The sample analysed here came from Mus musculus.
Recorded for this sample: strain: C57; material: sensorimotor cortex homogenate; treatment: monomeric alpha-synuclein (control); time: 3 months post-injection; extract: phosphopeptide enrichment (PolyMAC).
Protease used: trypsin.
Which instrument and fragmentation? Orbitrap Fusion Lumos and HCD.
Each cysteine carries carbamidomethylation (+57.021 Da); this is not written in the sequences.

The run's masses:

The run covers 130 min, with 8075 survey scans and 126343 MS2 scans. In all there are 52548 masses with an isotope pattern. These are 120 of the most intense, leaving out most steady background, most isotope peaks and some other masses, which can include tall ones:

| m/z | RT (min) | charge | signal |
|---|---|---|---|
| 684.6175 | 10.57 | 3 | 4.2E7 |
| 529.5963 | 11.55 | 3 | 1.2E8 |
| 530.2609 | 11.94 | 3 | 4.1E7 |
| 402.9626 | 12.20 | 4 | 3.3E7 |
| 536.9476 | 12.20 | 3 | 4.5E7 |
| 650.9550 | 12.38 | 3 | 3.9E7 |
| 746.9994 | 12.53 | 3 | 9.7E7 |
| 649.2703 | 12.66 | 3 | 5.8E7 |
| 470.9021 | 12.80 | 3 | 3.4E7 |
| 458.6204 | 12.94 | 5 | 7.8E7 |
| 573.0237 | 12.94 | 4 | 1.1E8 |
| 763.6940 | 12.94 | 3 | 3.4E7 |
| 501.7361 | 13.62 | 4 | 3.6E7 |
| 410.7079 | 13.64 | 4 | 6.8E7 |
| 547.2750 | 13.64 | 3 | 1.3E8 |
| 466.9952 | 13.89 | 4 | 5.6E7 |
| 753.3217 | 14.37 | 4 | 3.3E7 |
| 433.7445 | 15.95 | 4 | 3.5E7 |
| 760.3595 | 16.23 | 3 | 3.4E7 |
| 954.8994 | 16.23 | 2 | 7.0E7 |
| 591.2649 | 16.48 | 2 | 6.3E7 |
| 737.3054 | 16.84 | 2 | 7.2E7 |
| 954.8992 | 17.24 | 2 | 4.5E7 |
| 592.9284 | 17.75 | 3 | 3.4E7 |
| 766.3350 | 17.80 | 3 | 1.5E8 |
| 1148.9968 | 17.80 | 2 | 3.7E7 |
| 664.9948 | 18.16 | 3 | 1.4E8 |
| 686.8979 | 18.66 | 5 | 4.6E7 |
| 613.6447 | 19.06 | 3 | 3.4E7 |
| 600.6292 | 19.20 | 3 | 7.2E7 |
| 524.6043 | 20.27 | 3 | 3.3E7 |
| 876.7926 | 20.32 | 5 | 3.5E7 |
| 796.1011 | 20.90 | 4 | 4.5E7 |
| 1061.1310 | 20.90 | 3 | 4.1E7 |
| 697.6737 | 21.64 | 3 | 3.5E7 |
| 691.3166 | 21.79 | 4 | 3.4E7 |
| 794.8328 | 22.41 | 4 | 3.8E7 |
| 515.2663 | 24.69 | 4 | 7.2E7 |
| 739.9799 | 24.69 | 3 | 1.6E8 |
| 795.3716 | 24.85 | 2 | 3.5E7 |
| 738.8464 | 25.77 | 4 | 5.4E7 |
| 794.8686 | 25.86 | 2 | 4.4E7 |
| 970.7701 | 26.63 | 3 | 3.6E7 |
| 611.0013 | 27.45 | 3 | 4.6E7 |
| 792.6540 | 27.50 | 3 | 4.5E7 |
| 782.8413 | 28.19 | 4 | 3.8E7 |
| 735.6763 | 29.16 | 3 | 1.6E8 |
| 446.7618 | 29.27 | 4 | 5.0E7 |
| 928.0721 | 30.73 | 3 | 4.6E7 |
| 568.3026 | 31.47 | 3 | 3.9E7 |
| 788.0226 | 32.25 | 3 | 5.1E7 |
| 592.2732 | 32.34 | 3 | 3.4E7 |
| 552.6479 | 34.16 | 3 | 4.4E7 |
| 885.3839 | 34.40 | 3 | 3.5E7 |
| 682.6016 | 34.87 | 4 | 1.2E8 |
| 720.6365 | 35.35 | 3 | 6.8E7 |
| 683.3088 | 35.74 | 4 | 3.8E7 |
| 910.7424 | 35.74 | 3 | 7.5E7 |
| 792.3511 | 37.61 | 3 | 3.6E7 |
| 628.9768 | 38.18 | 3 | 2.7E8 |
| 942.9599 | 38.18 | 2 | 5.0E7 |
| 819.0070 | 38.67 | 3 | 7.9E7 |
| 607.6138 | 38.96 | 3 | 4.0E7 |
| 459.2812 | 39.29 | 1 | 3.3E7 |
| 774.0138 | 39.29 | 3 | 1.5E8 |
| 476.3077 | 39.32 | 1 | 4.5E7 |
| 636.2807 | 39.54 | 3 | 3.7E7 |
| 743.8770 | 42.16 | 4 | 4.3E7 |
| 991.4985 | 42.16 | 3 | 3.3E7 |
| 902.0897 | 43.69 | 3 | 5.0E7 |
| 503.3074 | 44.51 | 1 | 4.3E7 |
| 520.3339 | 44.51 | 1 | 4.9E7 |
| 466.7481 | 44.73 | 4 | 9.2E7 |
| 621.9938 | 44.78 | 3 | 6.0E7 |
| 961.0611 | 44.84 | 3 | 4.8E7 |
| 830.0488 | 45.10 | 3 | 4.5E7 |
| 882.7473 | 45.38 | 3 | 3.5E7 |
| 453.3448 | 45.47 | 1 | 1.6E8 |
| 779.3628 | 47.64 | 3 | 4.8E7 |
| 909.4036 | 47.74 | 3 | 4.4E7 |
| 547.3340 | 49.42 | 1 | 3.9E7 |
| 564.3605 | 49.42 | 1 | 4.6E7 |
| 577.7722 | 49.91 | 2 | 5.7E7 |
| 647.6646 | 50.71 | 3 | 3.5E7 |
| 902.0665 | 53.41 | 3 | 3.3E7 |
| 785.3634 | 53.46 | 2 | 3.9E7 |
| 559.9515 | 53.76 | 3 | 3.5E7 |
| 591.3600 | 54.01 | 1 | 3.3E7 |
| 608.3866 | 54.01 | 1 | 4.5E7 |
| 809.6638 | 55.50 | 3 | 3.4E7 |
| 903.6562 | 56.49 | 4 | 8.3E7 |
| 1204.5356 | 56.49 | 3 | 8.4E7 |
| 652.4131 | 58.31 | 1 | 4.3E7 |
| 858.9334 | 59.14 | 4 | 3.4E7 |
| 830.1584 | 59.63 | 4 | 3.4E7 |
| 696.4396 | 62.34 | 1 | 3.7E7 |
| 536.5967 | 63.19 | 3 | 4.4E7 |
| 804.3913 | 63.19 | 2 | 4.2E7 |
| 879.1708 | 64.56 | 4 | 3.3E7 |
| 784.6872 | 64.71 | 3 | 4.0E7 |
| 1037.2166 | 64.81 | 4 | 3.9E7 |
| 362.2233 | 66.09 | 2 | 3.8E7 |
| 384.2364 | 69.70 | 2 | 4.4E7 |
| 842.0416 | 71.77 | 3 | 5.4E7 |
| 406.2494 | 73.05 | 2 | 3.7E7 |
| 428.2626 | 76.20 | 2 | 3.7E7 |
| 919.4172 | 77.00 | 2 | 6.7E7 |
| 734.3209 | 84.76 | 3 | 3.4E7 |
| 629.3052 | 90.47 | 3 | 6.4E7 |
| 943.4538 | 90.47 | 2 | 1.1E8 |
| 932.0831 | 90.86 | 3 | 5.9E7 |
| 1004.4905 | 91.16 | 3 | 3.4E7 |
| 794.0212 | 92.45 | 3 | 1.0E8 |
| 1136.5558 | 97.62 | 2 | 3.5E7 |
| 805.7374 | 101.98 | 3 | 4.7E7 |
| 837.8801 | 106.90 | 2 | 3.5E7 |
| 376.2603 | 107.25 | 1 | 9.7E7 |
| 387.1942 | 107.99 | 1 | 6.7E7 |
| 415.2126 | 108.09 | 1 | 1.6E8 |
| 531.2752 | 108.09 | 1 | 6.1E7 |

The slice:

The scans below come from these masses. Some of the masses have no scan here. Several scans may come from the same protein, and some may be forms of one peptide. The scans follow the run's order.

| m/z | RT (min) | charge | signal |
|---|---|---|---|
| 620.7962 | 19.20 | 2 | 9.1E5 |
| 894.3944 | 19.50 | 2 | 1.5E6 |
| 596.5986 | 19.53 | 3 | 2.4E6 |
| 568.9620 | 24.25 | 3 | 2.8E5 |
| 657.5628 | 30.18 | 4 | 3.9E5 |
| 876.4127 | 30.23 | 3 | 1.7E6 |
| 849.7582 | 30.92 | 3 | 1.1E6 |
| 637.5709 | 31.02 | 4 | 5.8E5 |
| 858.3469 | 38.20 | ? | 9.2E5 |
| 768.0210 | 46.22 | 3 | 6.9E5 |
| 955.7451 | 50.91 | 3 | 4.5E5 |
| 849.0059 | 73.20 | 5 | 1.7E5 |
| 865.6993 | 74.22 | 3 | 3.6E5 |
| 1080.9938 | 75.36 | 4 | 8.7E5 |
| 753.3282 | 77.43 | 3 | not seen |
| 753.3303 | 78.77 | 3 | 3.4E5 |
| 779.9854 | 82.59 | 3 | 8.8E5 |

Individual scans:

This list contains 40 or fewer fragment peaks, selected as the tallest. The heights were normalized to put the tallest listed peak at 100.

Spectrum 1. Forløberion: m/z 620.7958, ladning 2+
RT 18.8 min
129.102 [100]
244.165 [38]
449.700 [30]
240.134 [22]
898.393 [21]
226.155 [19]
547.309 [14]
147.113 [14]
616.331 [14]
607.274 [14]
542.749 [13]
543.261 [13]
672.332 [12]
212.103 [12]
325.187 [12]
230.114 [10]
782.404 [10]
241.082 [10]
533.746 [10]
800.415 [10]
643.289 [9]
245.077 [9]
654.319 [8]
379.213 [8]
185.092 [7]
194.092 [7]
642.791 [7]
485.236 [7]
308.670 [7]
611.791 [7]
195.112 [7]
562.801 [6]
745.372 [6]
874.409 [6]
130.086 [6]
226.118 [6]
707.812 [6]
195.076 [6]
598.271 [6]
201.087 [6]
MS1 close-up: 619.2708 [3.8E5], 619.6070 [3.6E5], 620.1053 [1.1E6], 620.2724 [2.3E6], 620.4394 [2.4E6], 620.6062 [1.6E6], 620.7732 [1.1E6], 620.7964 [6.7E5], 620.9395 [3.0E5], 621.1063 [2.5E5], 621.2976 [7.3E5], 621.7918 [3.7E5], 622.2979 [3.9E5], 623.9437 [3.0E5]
Ions assigned: {"y1": 147.113, "y5": 547.309, "y8": 898.393, "y8^2": 449.700, "b2": 230.114, "y1-18": 129.102, "y1-17": 130.086, "y6-98": 616.331, "y6-98^2": 308.670, "y8-98": 800.415, "b2-18": 212.103, "b3-18": 325.187, "prec-18^2": 611.791}
Potential peptides:
- QTLPSS[Phospho]PTTTK [98%]
Protein: RNA-binding protein Nova-1 (Nova1, Q9JKN6)

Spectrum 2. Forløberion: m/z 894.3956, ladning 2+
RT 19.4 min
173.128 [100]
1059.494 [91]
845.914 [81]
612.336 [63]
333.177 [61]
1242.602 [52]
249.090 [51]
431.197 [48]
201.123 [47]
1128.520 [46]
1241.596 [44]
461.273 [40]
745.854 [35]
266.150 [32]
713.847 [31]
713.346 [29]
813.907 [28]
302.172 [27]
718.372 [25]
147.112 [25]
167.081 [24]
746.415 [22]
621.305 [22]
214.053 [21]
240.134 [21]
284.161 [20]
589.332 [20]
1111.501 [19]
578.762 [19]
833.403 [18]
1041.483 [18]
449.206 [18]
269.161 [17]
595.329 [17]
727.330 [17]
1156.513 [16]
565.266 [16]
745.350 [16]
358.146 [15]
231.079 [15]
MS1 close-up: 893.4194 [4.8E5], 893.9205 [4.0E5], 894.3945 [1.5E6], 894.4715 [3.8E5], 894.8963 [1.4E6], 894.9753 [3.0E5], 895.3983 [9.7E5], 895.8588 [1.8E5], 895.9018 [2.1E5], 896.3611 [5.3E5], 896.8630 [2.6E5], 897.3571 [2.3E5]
Ions assigned: {"y1": 147.112, "y3": 333.177, "y4": 461.273, "y5": 589.332, "y6": 718.372, "y7": 833.403, "y9": 1059.494, "b2": 201.123, "b3": 302.172, "b4": 449.206, "y9-18": 1041.483, "y10-98": 1128.520, "y11-98": 1241.596, "y11-98^2": 621.305, "y13-98^2": 745.350, "b3-18": 284.161, "b4-18": 431.197, "a2": 173.128, "int. TM[Oxidation]-18": 231.079, "int. TM[Oxidation]": 249.090, "int. PEDEQK": 727.330, "y11-98 13C": 1242.602}
Potential peptides:
- TVTM[Oxidation]IS[Phospho]PEDEQKGEK [99%]
Protein: Uncharacterized protein KIAA0513 (Kiaa0513, Q8R0A7)

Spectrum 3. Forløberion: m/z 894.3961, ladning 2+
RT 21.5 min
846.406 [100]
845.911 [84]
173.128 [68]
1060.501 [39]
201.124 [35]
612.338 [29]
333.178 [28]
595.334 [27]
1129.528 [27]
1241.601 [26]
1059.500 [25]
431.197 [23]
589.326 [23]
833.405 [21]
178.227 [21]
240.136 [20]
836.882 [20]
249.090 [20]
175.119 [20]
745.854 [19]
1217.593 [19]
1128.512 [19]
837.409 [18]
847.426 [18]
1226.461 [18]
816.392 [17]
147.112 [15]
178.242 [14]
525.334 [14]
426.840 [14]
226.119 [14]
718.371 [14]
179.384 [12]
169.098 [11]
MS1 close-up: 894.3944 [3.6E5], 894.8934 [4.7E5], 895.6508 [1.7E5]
The same precursor as scan 2, but 2 min later. Shared peaks include scan 2's b2, y1, y3, y5, y6, y7 and y9.
Ions assigned: {"y1": 147.112, "y3": 333.178, "y5": 589.326, "y6": 718.371, "y7": 833.405, "y9": 1059.500, "b2": 201.124, "y10-98": 1128.512, "y11-98": 1241.601, "b4-18": 431.197, "a2": 173.128}
Potential peptides:
- TVTM[Oxidation]IS[Phospho]PEDEQKGEK [98%]
Protein: Uncharacterized protein KIAA0513 (Kiaa0513, Q8R0A7)

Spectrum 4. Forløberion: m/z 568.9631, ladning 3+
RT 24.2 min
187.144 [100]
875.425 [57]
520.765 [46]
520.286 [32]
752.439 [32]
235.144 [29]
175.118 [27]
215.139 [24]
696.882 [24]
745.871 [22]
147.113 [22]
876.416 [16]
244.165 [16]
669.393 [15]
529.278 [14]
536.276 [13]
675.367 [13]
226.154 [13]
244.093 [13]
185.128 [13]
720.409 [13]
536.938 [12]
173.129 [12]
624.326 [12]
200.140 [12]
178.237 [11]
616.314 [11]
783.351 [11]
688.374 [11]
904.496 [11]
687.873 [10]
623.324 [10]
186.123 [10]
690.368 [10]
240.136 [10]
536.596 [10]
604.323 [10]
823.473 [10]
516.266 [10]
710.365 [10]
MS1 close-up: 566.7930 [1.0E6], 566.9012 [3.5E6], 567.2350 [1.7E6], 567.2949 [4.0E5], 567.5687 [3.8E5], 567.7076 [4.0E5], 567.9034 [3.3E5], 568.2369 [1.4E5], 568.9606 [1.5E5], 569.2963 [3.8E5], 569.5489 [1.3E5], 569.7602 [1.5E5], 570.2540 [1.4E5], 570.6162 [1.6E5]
Ions assigned: {"y1": 147.113, "y2": 244.165, "y7": 752.439, "y11^2": 624.326, "y14^2": 745.871, "b2": 215.139, "y2-18": 226.154, "y14-98^2": 696.882, "a2": 187.144, "int. AGD": 244.093}
Potential peptides:
- TLAGDVKTS[Phospho]PPRSAPK [75%]
- TLAGDVKT[Phospho]SPPRSAPK [15%]
Protein: AKT-interacting protein (Aktip, Q64362)

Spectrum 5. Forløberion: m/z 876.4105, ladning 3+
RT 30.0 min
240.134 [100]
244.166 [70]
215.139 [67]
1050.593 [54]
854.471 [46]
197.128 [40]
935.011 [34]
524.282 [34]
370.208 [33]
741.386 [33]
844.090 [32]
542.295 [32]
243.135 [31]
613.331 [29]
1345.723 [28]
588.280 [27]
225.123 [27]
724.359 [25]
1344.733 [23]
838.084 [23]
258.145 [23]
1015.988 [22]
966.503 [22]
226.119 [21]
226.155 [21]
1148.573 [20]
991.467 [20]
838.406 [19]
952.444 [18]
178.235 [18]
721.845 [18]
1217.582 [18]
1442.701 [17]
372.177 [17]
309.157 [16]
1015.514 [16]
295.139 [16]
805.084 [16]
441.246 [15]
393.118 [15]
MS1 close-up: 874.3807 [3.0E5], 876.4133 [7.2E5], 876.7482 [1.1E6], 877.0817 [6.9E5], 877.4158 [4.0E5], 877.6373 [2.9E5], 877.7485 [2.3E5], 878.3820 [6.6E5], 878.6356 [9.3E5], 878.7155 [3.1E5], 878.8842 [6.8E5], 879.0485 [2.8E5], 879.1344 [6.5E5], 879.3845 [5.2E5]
Ions assigned: {"y2": 244.166, "y9": 952.444, "y11": 1148.573, "b2": 243.135, "b3": 372.177, "y2-18": 226.155, "y4-98": 370.208, "y5-98": 441.246, "y6-98": 542.295, "y7-98": 613.331, "y8-98": 741.386, "y9-98": 854.471, "y11-98": 1050.593, "y14-98": 1442.701, "b2-18": 225.123, "a2": 215.139, "int. PV": 197.128, "int. PQ": 226.119, "int. EK-18": 240.134, "int. EK": 258.145, "int. PQS[Phospho]": 393.118, "int. PM[Oxidation]QSK": 588.280}
Potential peptides:
- ELEKPM[Oxidation]QSKPQS[Phospho]PVIQATAGS[Phospho]PK [98%]
Protein: Brefeldin A-inhibited guanine nucleotide-exchange protein 2 (Arfgef2, A2A5R2)

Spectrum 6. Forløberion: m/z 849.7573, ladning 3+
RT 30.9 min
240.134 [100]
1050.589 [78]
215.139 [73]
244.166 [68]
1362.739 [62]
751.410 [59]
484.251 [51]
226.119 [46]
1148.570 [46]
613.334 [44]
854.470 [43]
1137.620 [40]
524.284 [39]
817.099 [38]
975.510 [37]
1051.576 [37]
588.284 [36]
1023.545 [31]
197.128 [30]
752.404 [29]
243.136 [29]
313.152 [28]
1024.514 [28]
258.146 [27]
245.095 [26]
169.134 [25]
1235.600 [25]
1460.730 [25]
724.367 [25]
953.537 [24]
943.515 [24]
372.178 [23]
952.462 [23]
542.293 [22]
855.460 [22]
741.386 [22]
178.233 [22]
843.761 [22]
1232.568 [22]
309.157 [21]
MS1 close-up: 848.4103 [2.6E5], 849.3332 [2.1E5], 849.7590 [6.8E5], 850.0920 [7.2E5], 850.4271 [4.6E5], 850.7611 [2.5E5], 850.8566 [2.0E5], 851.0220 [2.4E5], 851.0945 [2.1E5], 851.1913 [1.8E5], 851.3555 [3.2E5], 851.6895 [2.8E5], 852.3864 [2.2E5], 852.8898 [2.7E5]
Compared with scan 5, this peptide measures about 79.96 Da lighter. The peaks in common include that scan's b2, b3, y2, y9 and y11.
Ions assigned: {"y2": 244.166, "y9": 952.462, "y11": 1148.570, "y12": 1235.600, "y14": 1460.730, "y19^2": 1024.514, "b2": 243.136, "b3": 372.178, "y6-98": 542.293, "y7-98": 613.334, "y8-98": 741.386, "y9-98": 854.470, "y10-98": 953.537, "y11-98": 1050.589, "y12-98": 1137.620, "y14-98": 1362.739, "y19-98^2": 975.510, "a2": 215.139, "prec-98^3": 817.099, "prec-18^3": 843.761, "int. PV-28": 169.134, "int. PV": 197.128, "int. PQ": 226.119, "int. EK-18": 240.134, "int. PM[Oxidation]": 245.095, "int. EK": 258.146, "int. PQS": 313.152, "int. PM[Oxidation]QSK": 588.284}
Potential peptides:
- ELEKPM[Oxidation]QSKPQSPVIQATAGS[Phospho]PK [85%]
- ELEKPM[Oxidation]QSKPQSPVIQAT[Phospho]AGSPK [10%]
Protein: Brefeldin A-inhibited guanine nucleotide-exchange protein 2 (Arfgef2, A2A5R2)

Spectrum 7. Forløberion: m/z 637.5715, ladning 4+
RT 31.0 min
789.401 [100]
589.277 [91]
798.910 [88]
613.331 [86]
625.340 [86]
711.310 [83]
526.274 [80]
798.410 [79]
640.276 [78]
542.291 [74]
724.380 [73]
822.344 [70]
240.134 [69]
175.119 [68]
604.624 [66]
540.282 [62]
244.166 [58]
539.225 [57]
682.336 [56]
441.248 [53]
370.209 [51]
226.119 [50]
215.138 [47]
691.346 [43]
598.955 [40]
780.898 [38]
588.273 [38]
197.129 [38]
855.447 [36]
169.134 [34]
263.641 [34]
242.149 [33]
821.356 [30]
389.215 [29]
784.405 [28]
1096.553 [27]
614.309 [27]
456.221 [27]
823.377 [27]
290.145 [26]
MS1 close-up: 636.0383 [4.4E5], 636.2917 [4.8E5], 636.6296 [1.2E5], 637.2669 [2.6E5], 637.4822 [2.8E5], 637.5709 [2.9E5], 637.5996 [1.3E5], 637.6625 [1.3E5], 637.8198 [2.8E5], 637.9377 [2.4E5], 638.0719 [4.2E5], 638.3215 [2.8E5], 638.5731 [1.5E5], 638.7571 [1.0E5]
Ions assigned: {"y2": 244.166, "y5": 539.225, "y6": 640.276, "y7": 711.310, "y13^2": 682.336, "b14^2": 798.410, "y4-98": 370.209, "y5-98": 441.248, "y6-98": 542.291, "y7-98": 613.331, "y8-18": 821.356, "y8-17": 822.344, "b12-18^2": 691.346, "b14-18^2": 789.401, "a2": 215.138, "int. PV-28": 169.134, "int. PV": 197.129, "int. PQ": 226.119, "int. IQ": 242.149, "b14^2 13C": 798.910}
Potential peptides:
- ELEKPM[Oxidation]QSKPQSPVIQATAGS[Phospho]PK [90%]
Protein: Brefeldin A-inhibited guanine nucleotide-exchange protein 2 (Arfgef2, A2A5R2)

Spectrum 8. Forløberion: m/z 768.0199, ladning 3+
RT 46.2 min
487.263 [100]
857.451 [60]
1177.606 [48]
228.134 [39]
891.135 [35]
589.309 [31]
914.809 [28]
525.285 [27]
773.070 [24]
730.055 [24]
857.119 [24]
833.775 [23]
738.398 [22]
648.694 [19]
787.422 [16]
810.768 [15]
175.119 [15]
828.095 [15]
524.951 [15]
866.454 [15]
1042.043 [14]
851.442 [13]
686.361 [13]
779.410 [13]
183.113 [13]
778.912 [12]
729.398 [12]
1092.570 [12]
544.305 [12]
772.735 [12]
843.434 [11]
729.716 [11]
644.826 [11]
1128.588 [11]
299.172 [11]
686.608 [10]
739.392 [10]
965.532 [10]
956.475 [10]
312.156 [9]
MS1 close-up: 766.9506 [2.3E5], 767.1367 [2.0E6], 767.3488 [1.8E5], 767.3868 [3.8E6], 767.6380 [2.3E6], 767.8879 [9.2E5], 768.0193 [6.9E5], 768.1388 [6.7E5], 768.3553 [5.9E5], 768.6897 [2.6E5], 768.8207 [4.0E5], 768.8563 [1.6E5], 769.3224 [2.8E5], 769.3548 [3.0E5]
Ions assigned: {"y1": 175.119, "y7": 738.398, "y8": 866.454, "y9": 965.532, "y11": 1177.606, "y11^2": 589.309, "y12-18^2": 644.826, "b3-17": 312.156}
Potential peptides:
- QSLS[Phospho]SADNLEPDVQGHQVAAR [45%]
- QSLSS[Phospho]ADNLEPDVQGHQVAAR [40%]
- QS[Phospho]LSSADNLEPDVQGHQVAAR [5%]
Protein: Brefeldin A-inhibited guanine nucleotide-exchange protein 2 (Arfgef2, A2A5R2)

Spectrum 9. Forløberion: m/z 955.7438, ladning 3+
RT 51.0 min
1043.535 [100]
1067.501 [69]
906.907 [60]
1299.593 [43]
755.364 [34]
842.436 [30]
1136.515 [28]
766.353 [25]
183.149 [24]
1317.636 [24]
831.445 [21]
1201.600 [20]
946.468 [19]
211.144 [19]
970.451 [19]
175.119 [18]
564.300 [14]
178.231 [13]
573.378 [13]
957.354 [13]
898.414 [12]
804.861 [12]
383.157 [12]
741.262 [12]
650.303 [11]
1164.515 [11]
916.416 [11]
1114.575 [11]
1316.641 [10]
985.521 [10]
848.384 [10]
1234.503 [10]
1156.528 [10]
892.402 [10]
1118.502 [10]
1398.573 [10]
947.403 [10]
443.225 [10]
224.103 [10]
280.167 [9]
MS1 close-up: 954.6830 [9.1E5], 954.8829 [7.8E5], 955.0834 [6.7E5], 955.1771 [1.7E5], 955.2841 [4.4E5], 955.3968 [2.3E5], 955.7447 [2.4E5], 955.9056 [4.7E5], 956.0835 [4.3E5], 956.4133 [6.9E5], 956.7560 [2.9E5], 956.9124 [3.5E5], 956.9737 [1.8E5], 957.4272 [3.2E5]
Ions assigned: {"y1": 175.119, "y5": 573.378, "y7": 831.445, "y8": 946.468, "y9": 1043.535, "y10": 1114.575, "y11": 1201.600, "y12": 1316.641, "b6": 741.262, "y12-17": 1299.593, "y12-17^2": 650.303, "y21-18^2": 1118.502, "b8-18": 957.354}
Potential peptides:
- RSSS[Phospho]NESFSSNQSADSAPDEETLALR [25%]
- RSS[Phospho]SNESFSSNQSADSAPDEETLALR [25%]
- RS[Phospho]SSNESFSSNQSADSAPDEETLALR [25%]
- RSSSNES[Phospho]FSSNQSADSAPDEETLALR [5%]
Protein: Uncharacterized protein KIAA0513 (Kiaa0513, Q8R0A7), if the peptide is right

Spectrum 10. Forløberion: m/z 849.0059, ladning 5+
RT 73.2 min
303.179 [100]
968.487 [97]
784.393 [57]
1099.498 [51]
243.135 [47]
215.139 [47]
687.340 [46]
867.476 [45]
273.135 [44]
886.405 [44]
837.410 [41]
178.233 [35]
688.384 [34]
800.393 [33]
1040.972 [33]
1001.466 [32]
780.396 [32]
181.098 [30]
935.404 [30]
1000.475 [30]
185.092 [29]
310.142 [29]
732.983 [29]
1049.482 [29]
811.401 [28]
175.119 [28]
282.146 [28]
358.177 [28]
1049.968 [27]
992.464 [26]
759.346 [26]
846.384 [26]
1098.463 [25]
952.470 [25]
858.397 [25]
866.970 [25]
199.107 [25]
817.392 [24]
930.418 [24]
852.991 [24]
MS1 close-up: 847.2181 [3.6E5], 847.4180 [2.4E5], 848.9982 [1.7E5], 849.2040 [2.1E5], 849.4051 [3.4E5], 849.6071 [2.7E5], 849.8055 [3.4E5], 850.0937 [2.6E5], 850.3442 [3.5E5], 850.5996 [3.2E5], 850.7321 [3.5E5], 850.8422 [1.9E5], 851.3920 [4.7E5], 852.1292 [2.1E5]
Ions assigned: {"y1": 175.119, "y2": 303.179, "y6": 687.340, "y9": 968.487, "y13^2": 759.346, "y19^2": 1098.463, "b2": 243.135, "y19-98^2": 1049.482, "a2": 215.139, "int. PPS": 282.146, "int. PPY": 358.177}
Potential peptides:
- LEAPPSPSLGSGLGSKPLPPYPTEPSS[Phospho]PERS[Phospho]PPSPATDQR [20%]
- LEAPPSPSLGSGLGSKPLPPYPT[Phospho]EPSSPERS[Phospho]PPSPATDQR [15%]
- LEAPPSPSLGSGLGSKPLPPYPTEPS[Phospho]SPERS[Phospho]PPSPATDQR [10%]
- LEAPPS[Phospho]PSLGSGLGSKPLPPYPTEPSSPERS[Phospho]PPSPATDQR [5%]
Protein: Isoform 2 of Capping protein, Arp2/3 and myosin-I linker protein 2 (Carmil2, Q3V3V9-2) (or a close relative), if the peptide is right

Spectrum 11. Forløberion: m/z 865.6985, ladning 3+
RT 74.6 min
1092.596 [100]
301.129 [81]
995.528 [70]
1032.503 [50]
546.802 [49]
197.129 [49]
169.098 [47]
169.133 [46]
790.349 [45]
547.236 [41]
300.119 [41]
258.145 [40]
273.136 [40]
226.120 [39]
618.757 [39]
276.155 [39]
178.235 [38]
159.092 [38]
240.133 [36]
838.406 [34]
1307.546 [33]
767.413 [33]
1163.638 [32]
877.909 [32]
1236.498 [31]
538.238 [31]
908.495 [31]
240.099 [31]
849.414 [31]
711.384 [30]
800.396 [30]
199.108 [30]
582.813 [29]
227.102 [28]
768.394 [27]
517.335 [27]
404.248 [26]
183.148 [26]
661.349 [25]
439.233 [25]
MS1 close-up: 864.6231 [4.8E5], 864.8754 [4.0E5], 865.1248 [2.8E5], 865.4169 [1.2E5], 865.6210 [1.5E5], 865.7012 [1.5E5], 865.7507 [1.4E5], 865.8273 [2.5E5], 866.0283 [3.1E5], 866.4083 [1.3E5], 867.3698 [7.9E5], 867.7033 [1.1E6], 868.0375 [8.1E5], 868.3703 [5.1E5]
Ions assigned: {"y2": 276.155, "y3": 404.248, "y4": 517.335, "y7": 908.495, "y8": 995.528, "y9": 1092.596, "y9^2": 546.802, "y10": 1163.638, "b2": 301.129, "y2-18": 258.145, "b7-98": 790.349, "a2": 273.136, "int. PSD": 300.119}
Potential peptides:
- HYTVGS[Phospho]YDS[Phospho]FDAPSDYIIKEK [40%]
- HYT[Phospho]VGSYDS[Phospho]FDAPSDYIIKEK [30%]
- HYT[Phospho]VGSY[Phospho]DSFDAPSDYIIKEK [5%]
- HYT[Phospho]VGS[Phospho]YDSFDAPSDYIIKEK [5%]
Protein: a variant or close relative of SH3 and multiple ankyrin repeat domains protein 1 (Shank1, D3YZU1)

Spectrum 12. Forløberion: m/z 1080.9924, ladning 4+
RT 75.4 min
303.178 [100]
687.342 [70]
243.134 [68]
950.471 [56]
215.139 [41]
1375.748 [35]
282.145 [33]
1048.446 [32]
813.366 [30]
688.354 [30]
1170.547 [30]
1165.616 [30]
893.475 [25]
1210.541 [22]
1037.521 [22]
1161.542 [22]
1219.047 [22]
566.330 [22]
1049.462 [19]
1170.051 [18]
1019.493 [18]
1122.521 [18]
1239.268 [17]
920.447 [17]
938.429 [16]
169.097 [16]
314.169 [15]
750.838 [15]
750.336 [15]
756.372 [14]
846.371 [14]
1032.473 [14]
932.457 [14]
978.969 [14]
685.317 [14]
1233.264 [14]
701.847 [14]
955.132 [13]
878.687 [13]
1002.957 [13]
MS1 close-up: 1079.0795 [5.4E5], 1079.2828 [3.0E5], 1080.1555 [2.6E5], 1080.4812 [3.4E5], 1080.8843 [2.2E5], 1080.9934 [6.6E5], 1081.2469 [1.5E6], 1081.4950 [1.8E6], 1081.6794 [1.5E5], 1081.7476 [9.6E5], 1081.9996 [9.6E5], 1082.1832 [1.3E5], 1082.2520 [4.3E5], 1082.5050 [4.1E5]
Ions assigned: {"y2": 303.178, "y6": 687.342, "y9": 1048.446, "y15^2": 846.371, "b2": 243.134, "b3": 314.169, "y9-98": 950.471, "y13-18^2": 750.336, "y19-98^2": 1049.462, "a2": 215.139, "int. AP": 169.097, "int. SPP": 282.145, "y13-18^2 13C": 750.838}
Potential peptides:
- LEAPPS[Phospho]PSLGSGLGSKPLPPYPT[Phospho]EPSSPERSPPS[Phospho]PATDQR [30%]
- LEAPPSPS[Phospho]LGSGLGSKPLPPYPT[Phospho]EPSSPERSPPS[Phospho]PATDQR [5%]
- LEAPPSPSLGSGLGSKPLPPY[Phospho]PTEPSSPERS[Phospho]PPS[Phospho]PATDQR [5%]
Protein: Isoform 2 of Capping protein, Arp2/3 and myosin-I linker protein 2 (Carmil2, Q3V3V9-2) (or a close relative), if the peptide is right

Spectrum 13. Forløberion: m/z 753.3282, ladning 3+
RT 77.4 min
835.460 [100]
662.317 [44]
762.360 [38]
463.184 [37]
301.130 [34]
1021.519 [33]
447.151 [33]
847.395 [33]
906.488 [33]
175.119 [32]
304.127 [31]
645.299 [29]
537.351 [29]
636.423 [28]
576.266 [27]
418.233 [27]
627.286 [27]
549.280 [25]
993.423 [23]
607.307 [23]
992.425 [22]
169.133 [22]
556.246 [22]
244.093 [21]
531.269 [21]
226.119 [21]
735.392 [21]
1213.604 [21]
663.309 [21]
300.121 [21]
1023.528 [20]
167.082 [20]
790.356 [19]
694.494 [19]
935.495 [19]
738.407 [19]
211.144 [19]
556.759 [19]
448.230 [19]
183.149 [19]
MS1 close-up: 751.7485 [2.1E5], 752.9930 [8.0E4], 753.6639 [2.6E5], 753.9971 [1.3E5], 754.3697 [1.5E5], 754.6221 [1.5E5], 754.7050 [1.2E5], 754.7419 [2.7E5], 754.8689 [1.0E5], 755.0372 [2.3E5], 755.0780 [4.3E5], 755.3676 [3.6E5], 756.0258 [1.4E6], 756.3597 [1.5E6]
Ions assigned: {"y6": 738.407, "y7": 835.460, "y7^2": 418.233, "y8": 906.488, "y9": 1021.519, "b2": 301.130, "b6": 645.299, "b6-18": 627.286, "b7-18": 790.356, "int. PSD": 300.121, "int. PSDY": 463.184, "int. PSDYI": 576.266}
Potential peptides:
- HYTVGSYDS[Phospho]FDAPSDYIIK [60%]
- HYTVGS[Phospho]YDSFDAPSDYIIK [10%]
- HYT[Phospho]VGSYDSFDAPSDYIIK [10%]
- HYTVGSY[Phospho]DSFDAPSDYIIK [5%]
Protein: a variant or close relative of SH3 and multiple ankyrin repeat domains protein 1 (Shank1, D3YZU1)

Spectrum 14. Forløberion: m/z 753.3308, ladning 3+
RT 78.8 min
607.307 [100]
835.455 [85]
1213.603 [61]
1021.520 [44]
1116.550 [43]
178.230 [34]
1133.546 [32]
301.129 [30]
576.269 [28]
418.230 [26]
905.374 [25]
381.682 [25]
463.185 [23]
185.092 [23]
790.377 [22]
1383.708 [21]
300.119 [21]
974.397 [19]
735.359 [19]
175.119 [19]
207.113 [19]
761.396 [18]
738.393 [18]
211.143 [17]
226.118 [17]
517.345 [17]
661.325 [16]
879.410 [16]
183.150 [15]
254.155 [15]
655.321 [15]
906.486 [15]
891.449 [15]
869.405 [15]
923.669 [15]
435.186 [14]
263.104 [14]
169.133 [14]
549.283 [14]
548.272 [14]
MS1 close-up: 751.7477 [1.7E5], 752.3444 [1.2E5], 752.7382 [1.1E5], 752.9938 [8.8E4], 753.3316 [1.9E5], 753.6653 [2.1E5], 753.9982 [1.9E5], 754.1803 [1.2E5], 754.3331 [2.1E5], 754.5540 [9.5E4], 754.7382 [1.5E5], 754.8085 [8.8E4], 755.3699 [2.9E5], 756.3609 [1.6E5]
Ions assigned: {"y6": 738.393, "y7": 835.455, "y7^2": 418.230, "y8": 906.486, "y9": 1021.520, "b2": 301.129, "b8-98": 905.374, "int. PSD": 300.119, "int. PSDYI": 576.269}
Potential peptides:
- HYTVGS[Phospho]YDSFDAPSDYIIK [40%]
- HYT[Phospho]VGSYDSFDAPSDYIIK [35%]
- HYTVGSY[Phospho]DSFDAPSDYIIK [10%]
Protein: a variant or close relative of SH3 and multiple ankyrin repeat domains protein 1 (Shank1, D3YZU1)

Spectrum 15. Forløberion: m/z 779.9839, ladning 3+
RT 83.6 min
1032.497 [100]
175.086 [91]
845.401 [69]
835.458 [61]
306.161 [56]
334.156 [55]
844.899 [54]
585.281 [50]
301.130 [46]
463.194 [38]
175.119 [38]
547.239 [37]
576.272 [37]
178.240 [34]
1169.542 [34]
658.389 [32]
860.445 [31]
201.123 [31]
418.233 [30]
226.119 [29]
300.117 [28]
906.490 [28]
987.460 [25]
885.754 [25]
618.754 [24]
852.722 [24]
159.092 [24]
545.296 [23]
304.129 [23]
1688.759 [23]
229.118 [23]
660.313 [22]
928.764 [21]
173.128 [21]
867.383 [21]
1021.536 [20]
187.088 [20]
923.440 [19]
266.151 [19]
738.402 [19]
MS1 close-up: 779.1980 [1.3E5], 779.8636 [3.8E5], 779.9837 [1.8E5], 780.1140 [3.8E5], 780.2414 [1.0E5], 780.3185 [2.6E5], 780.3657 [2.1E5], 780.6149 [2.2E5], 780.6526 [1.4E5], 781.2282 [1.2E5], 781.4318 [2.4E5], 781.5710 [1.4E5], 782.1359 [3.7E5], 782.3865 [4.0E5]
Ions assigned: {"y6": 738.402, "y7": 835.458, "y7^2": 418.233, "y8": 906.490, "y9": 1021.536, "b2": 301.130}
Potential peptides:
- HYTVGS[Phospho]YDS[Phospho]FDAPSDYIIK [20%]
- HYT[Phospho]VGSY[Phospho]DSFDAPSDYIIK [15%]
- HYT[Phospho]VGS[Phospho]YDSFDAPSDYIIK [15%]
- HYTVGS[Phospho]Y[Phospho]DSFDAPSDYIIK [15%]
Protein: a variant or close relative of SH3 and multiple ankyrin repeat domains protein 1 (Shank1, D3YZU1), if the peptide is right

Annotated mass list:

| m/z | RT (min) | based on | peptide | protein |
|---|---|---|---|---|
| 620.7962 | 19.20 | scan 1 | QTLPSS[Phospho]PTTTK | Nova1 |
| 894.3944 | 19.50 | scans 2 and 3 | TVTM[Oxidation]IS[Phospho]PEDEQKGEK | Kiaa0513 |
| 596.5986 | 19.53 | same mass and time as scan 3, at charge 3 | TVTM[Oxidation]IS[Phospho]PEDEQKGEK | Kiaa0513 |
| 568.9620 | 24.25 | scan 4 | TLAGDVKTS[Phospho]PPRSAPK (site uncertain) | Aktip |
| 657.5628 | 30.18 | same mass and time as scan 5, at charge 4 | ELEKPM[Oxidation]QSKPQS[Phospho]PVIQATAGS[Phospho]PK | Arfgef2 |
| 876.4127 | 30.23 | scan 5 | ELEKPM[Oxidation]QSKPQS[Phospho]PVIQATAGS[Phospho]PK | Arfgef2 |
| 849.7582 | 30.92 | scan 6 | ELEKPM[Oxidation]QSKPQSPVIQATAGS[Phospho]PK (site uncertain) | Arfgef2 |
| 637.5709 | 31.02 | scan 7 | ELEKPM[Oxidation]QSKPQSPVIQATAGS[Phospho]PK | Arfgef2 |
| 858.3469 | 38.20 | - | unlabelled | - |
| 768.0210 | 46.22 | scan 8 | QSLS[Phospho]SADNLEPDVQGHQVAAR (site uncertain) | Arfgef2 |
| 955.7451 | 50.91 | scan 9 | RSSS[Phospho]NESFSSNQSADSAPDEETLALR (only a guess) | Kiaa0513, if the peptide is right |
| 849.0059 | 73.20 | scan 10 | LEAPPSPSLGSGLGSKPLPPYPTEPSS[Phospho]PERS[Phospho]PPSPATDQR (only a guess) | Carmil2 (or a close relative), if the peptide is right |
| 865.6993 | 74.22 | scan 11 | HYTVGS[Phospho]YDS[Phospho]FDAPSDYIIKEK (site uncertain) | a variant or close relative of Shank1 |
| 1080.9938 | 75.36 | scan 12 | LEAPPS[Phospho]PSLGSGLGSKPLPPYPT[Phospho]EPSSPERSPPS[Phospho]PATDQR (only a guess) | Carmil2 (or a close relative), if the peptide is right |
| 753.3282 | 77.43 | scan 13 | HYTVGSYDS[Phospho]FDAPSDYIIK (site uncertain) | a variant or close relative of Shank1 |
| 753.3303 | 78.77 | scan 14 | HYTVGS[Phospho]YDSFDAPSDYIIK (site uncertain) | a variant or close relative of Shank1 |
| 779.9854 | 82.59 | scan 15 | HYTVGS[Phospho]YDS[Phospho]FDAPSDYIIK (only a guess) | a variant or close relative of Shank1, if the peptide is right |

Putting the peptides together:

- Scans 5, 6, 7 and 8: 2 peptides of Brefeldin A-inhibited guanine nucleotide-exchange protein 2 (Arfgef2, A2A5R2). These scans cover residues 207-229 and 352-372 of its 1792 residues.
- Scans 11, 13 and 14: 2 peptides of SH3 and multiple ankyrin repeat domains protein 1 (Shank1, D3YZU1) or of its close relatives. Scan 15 may belong here too.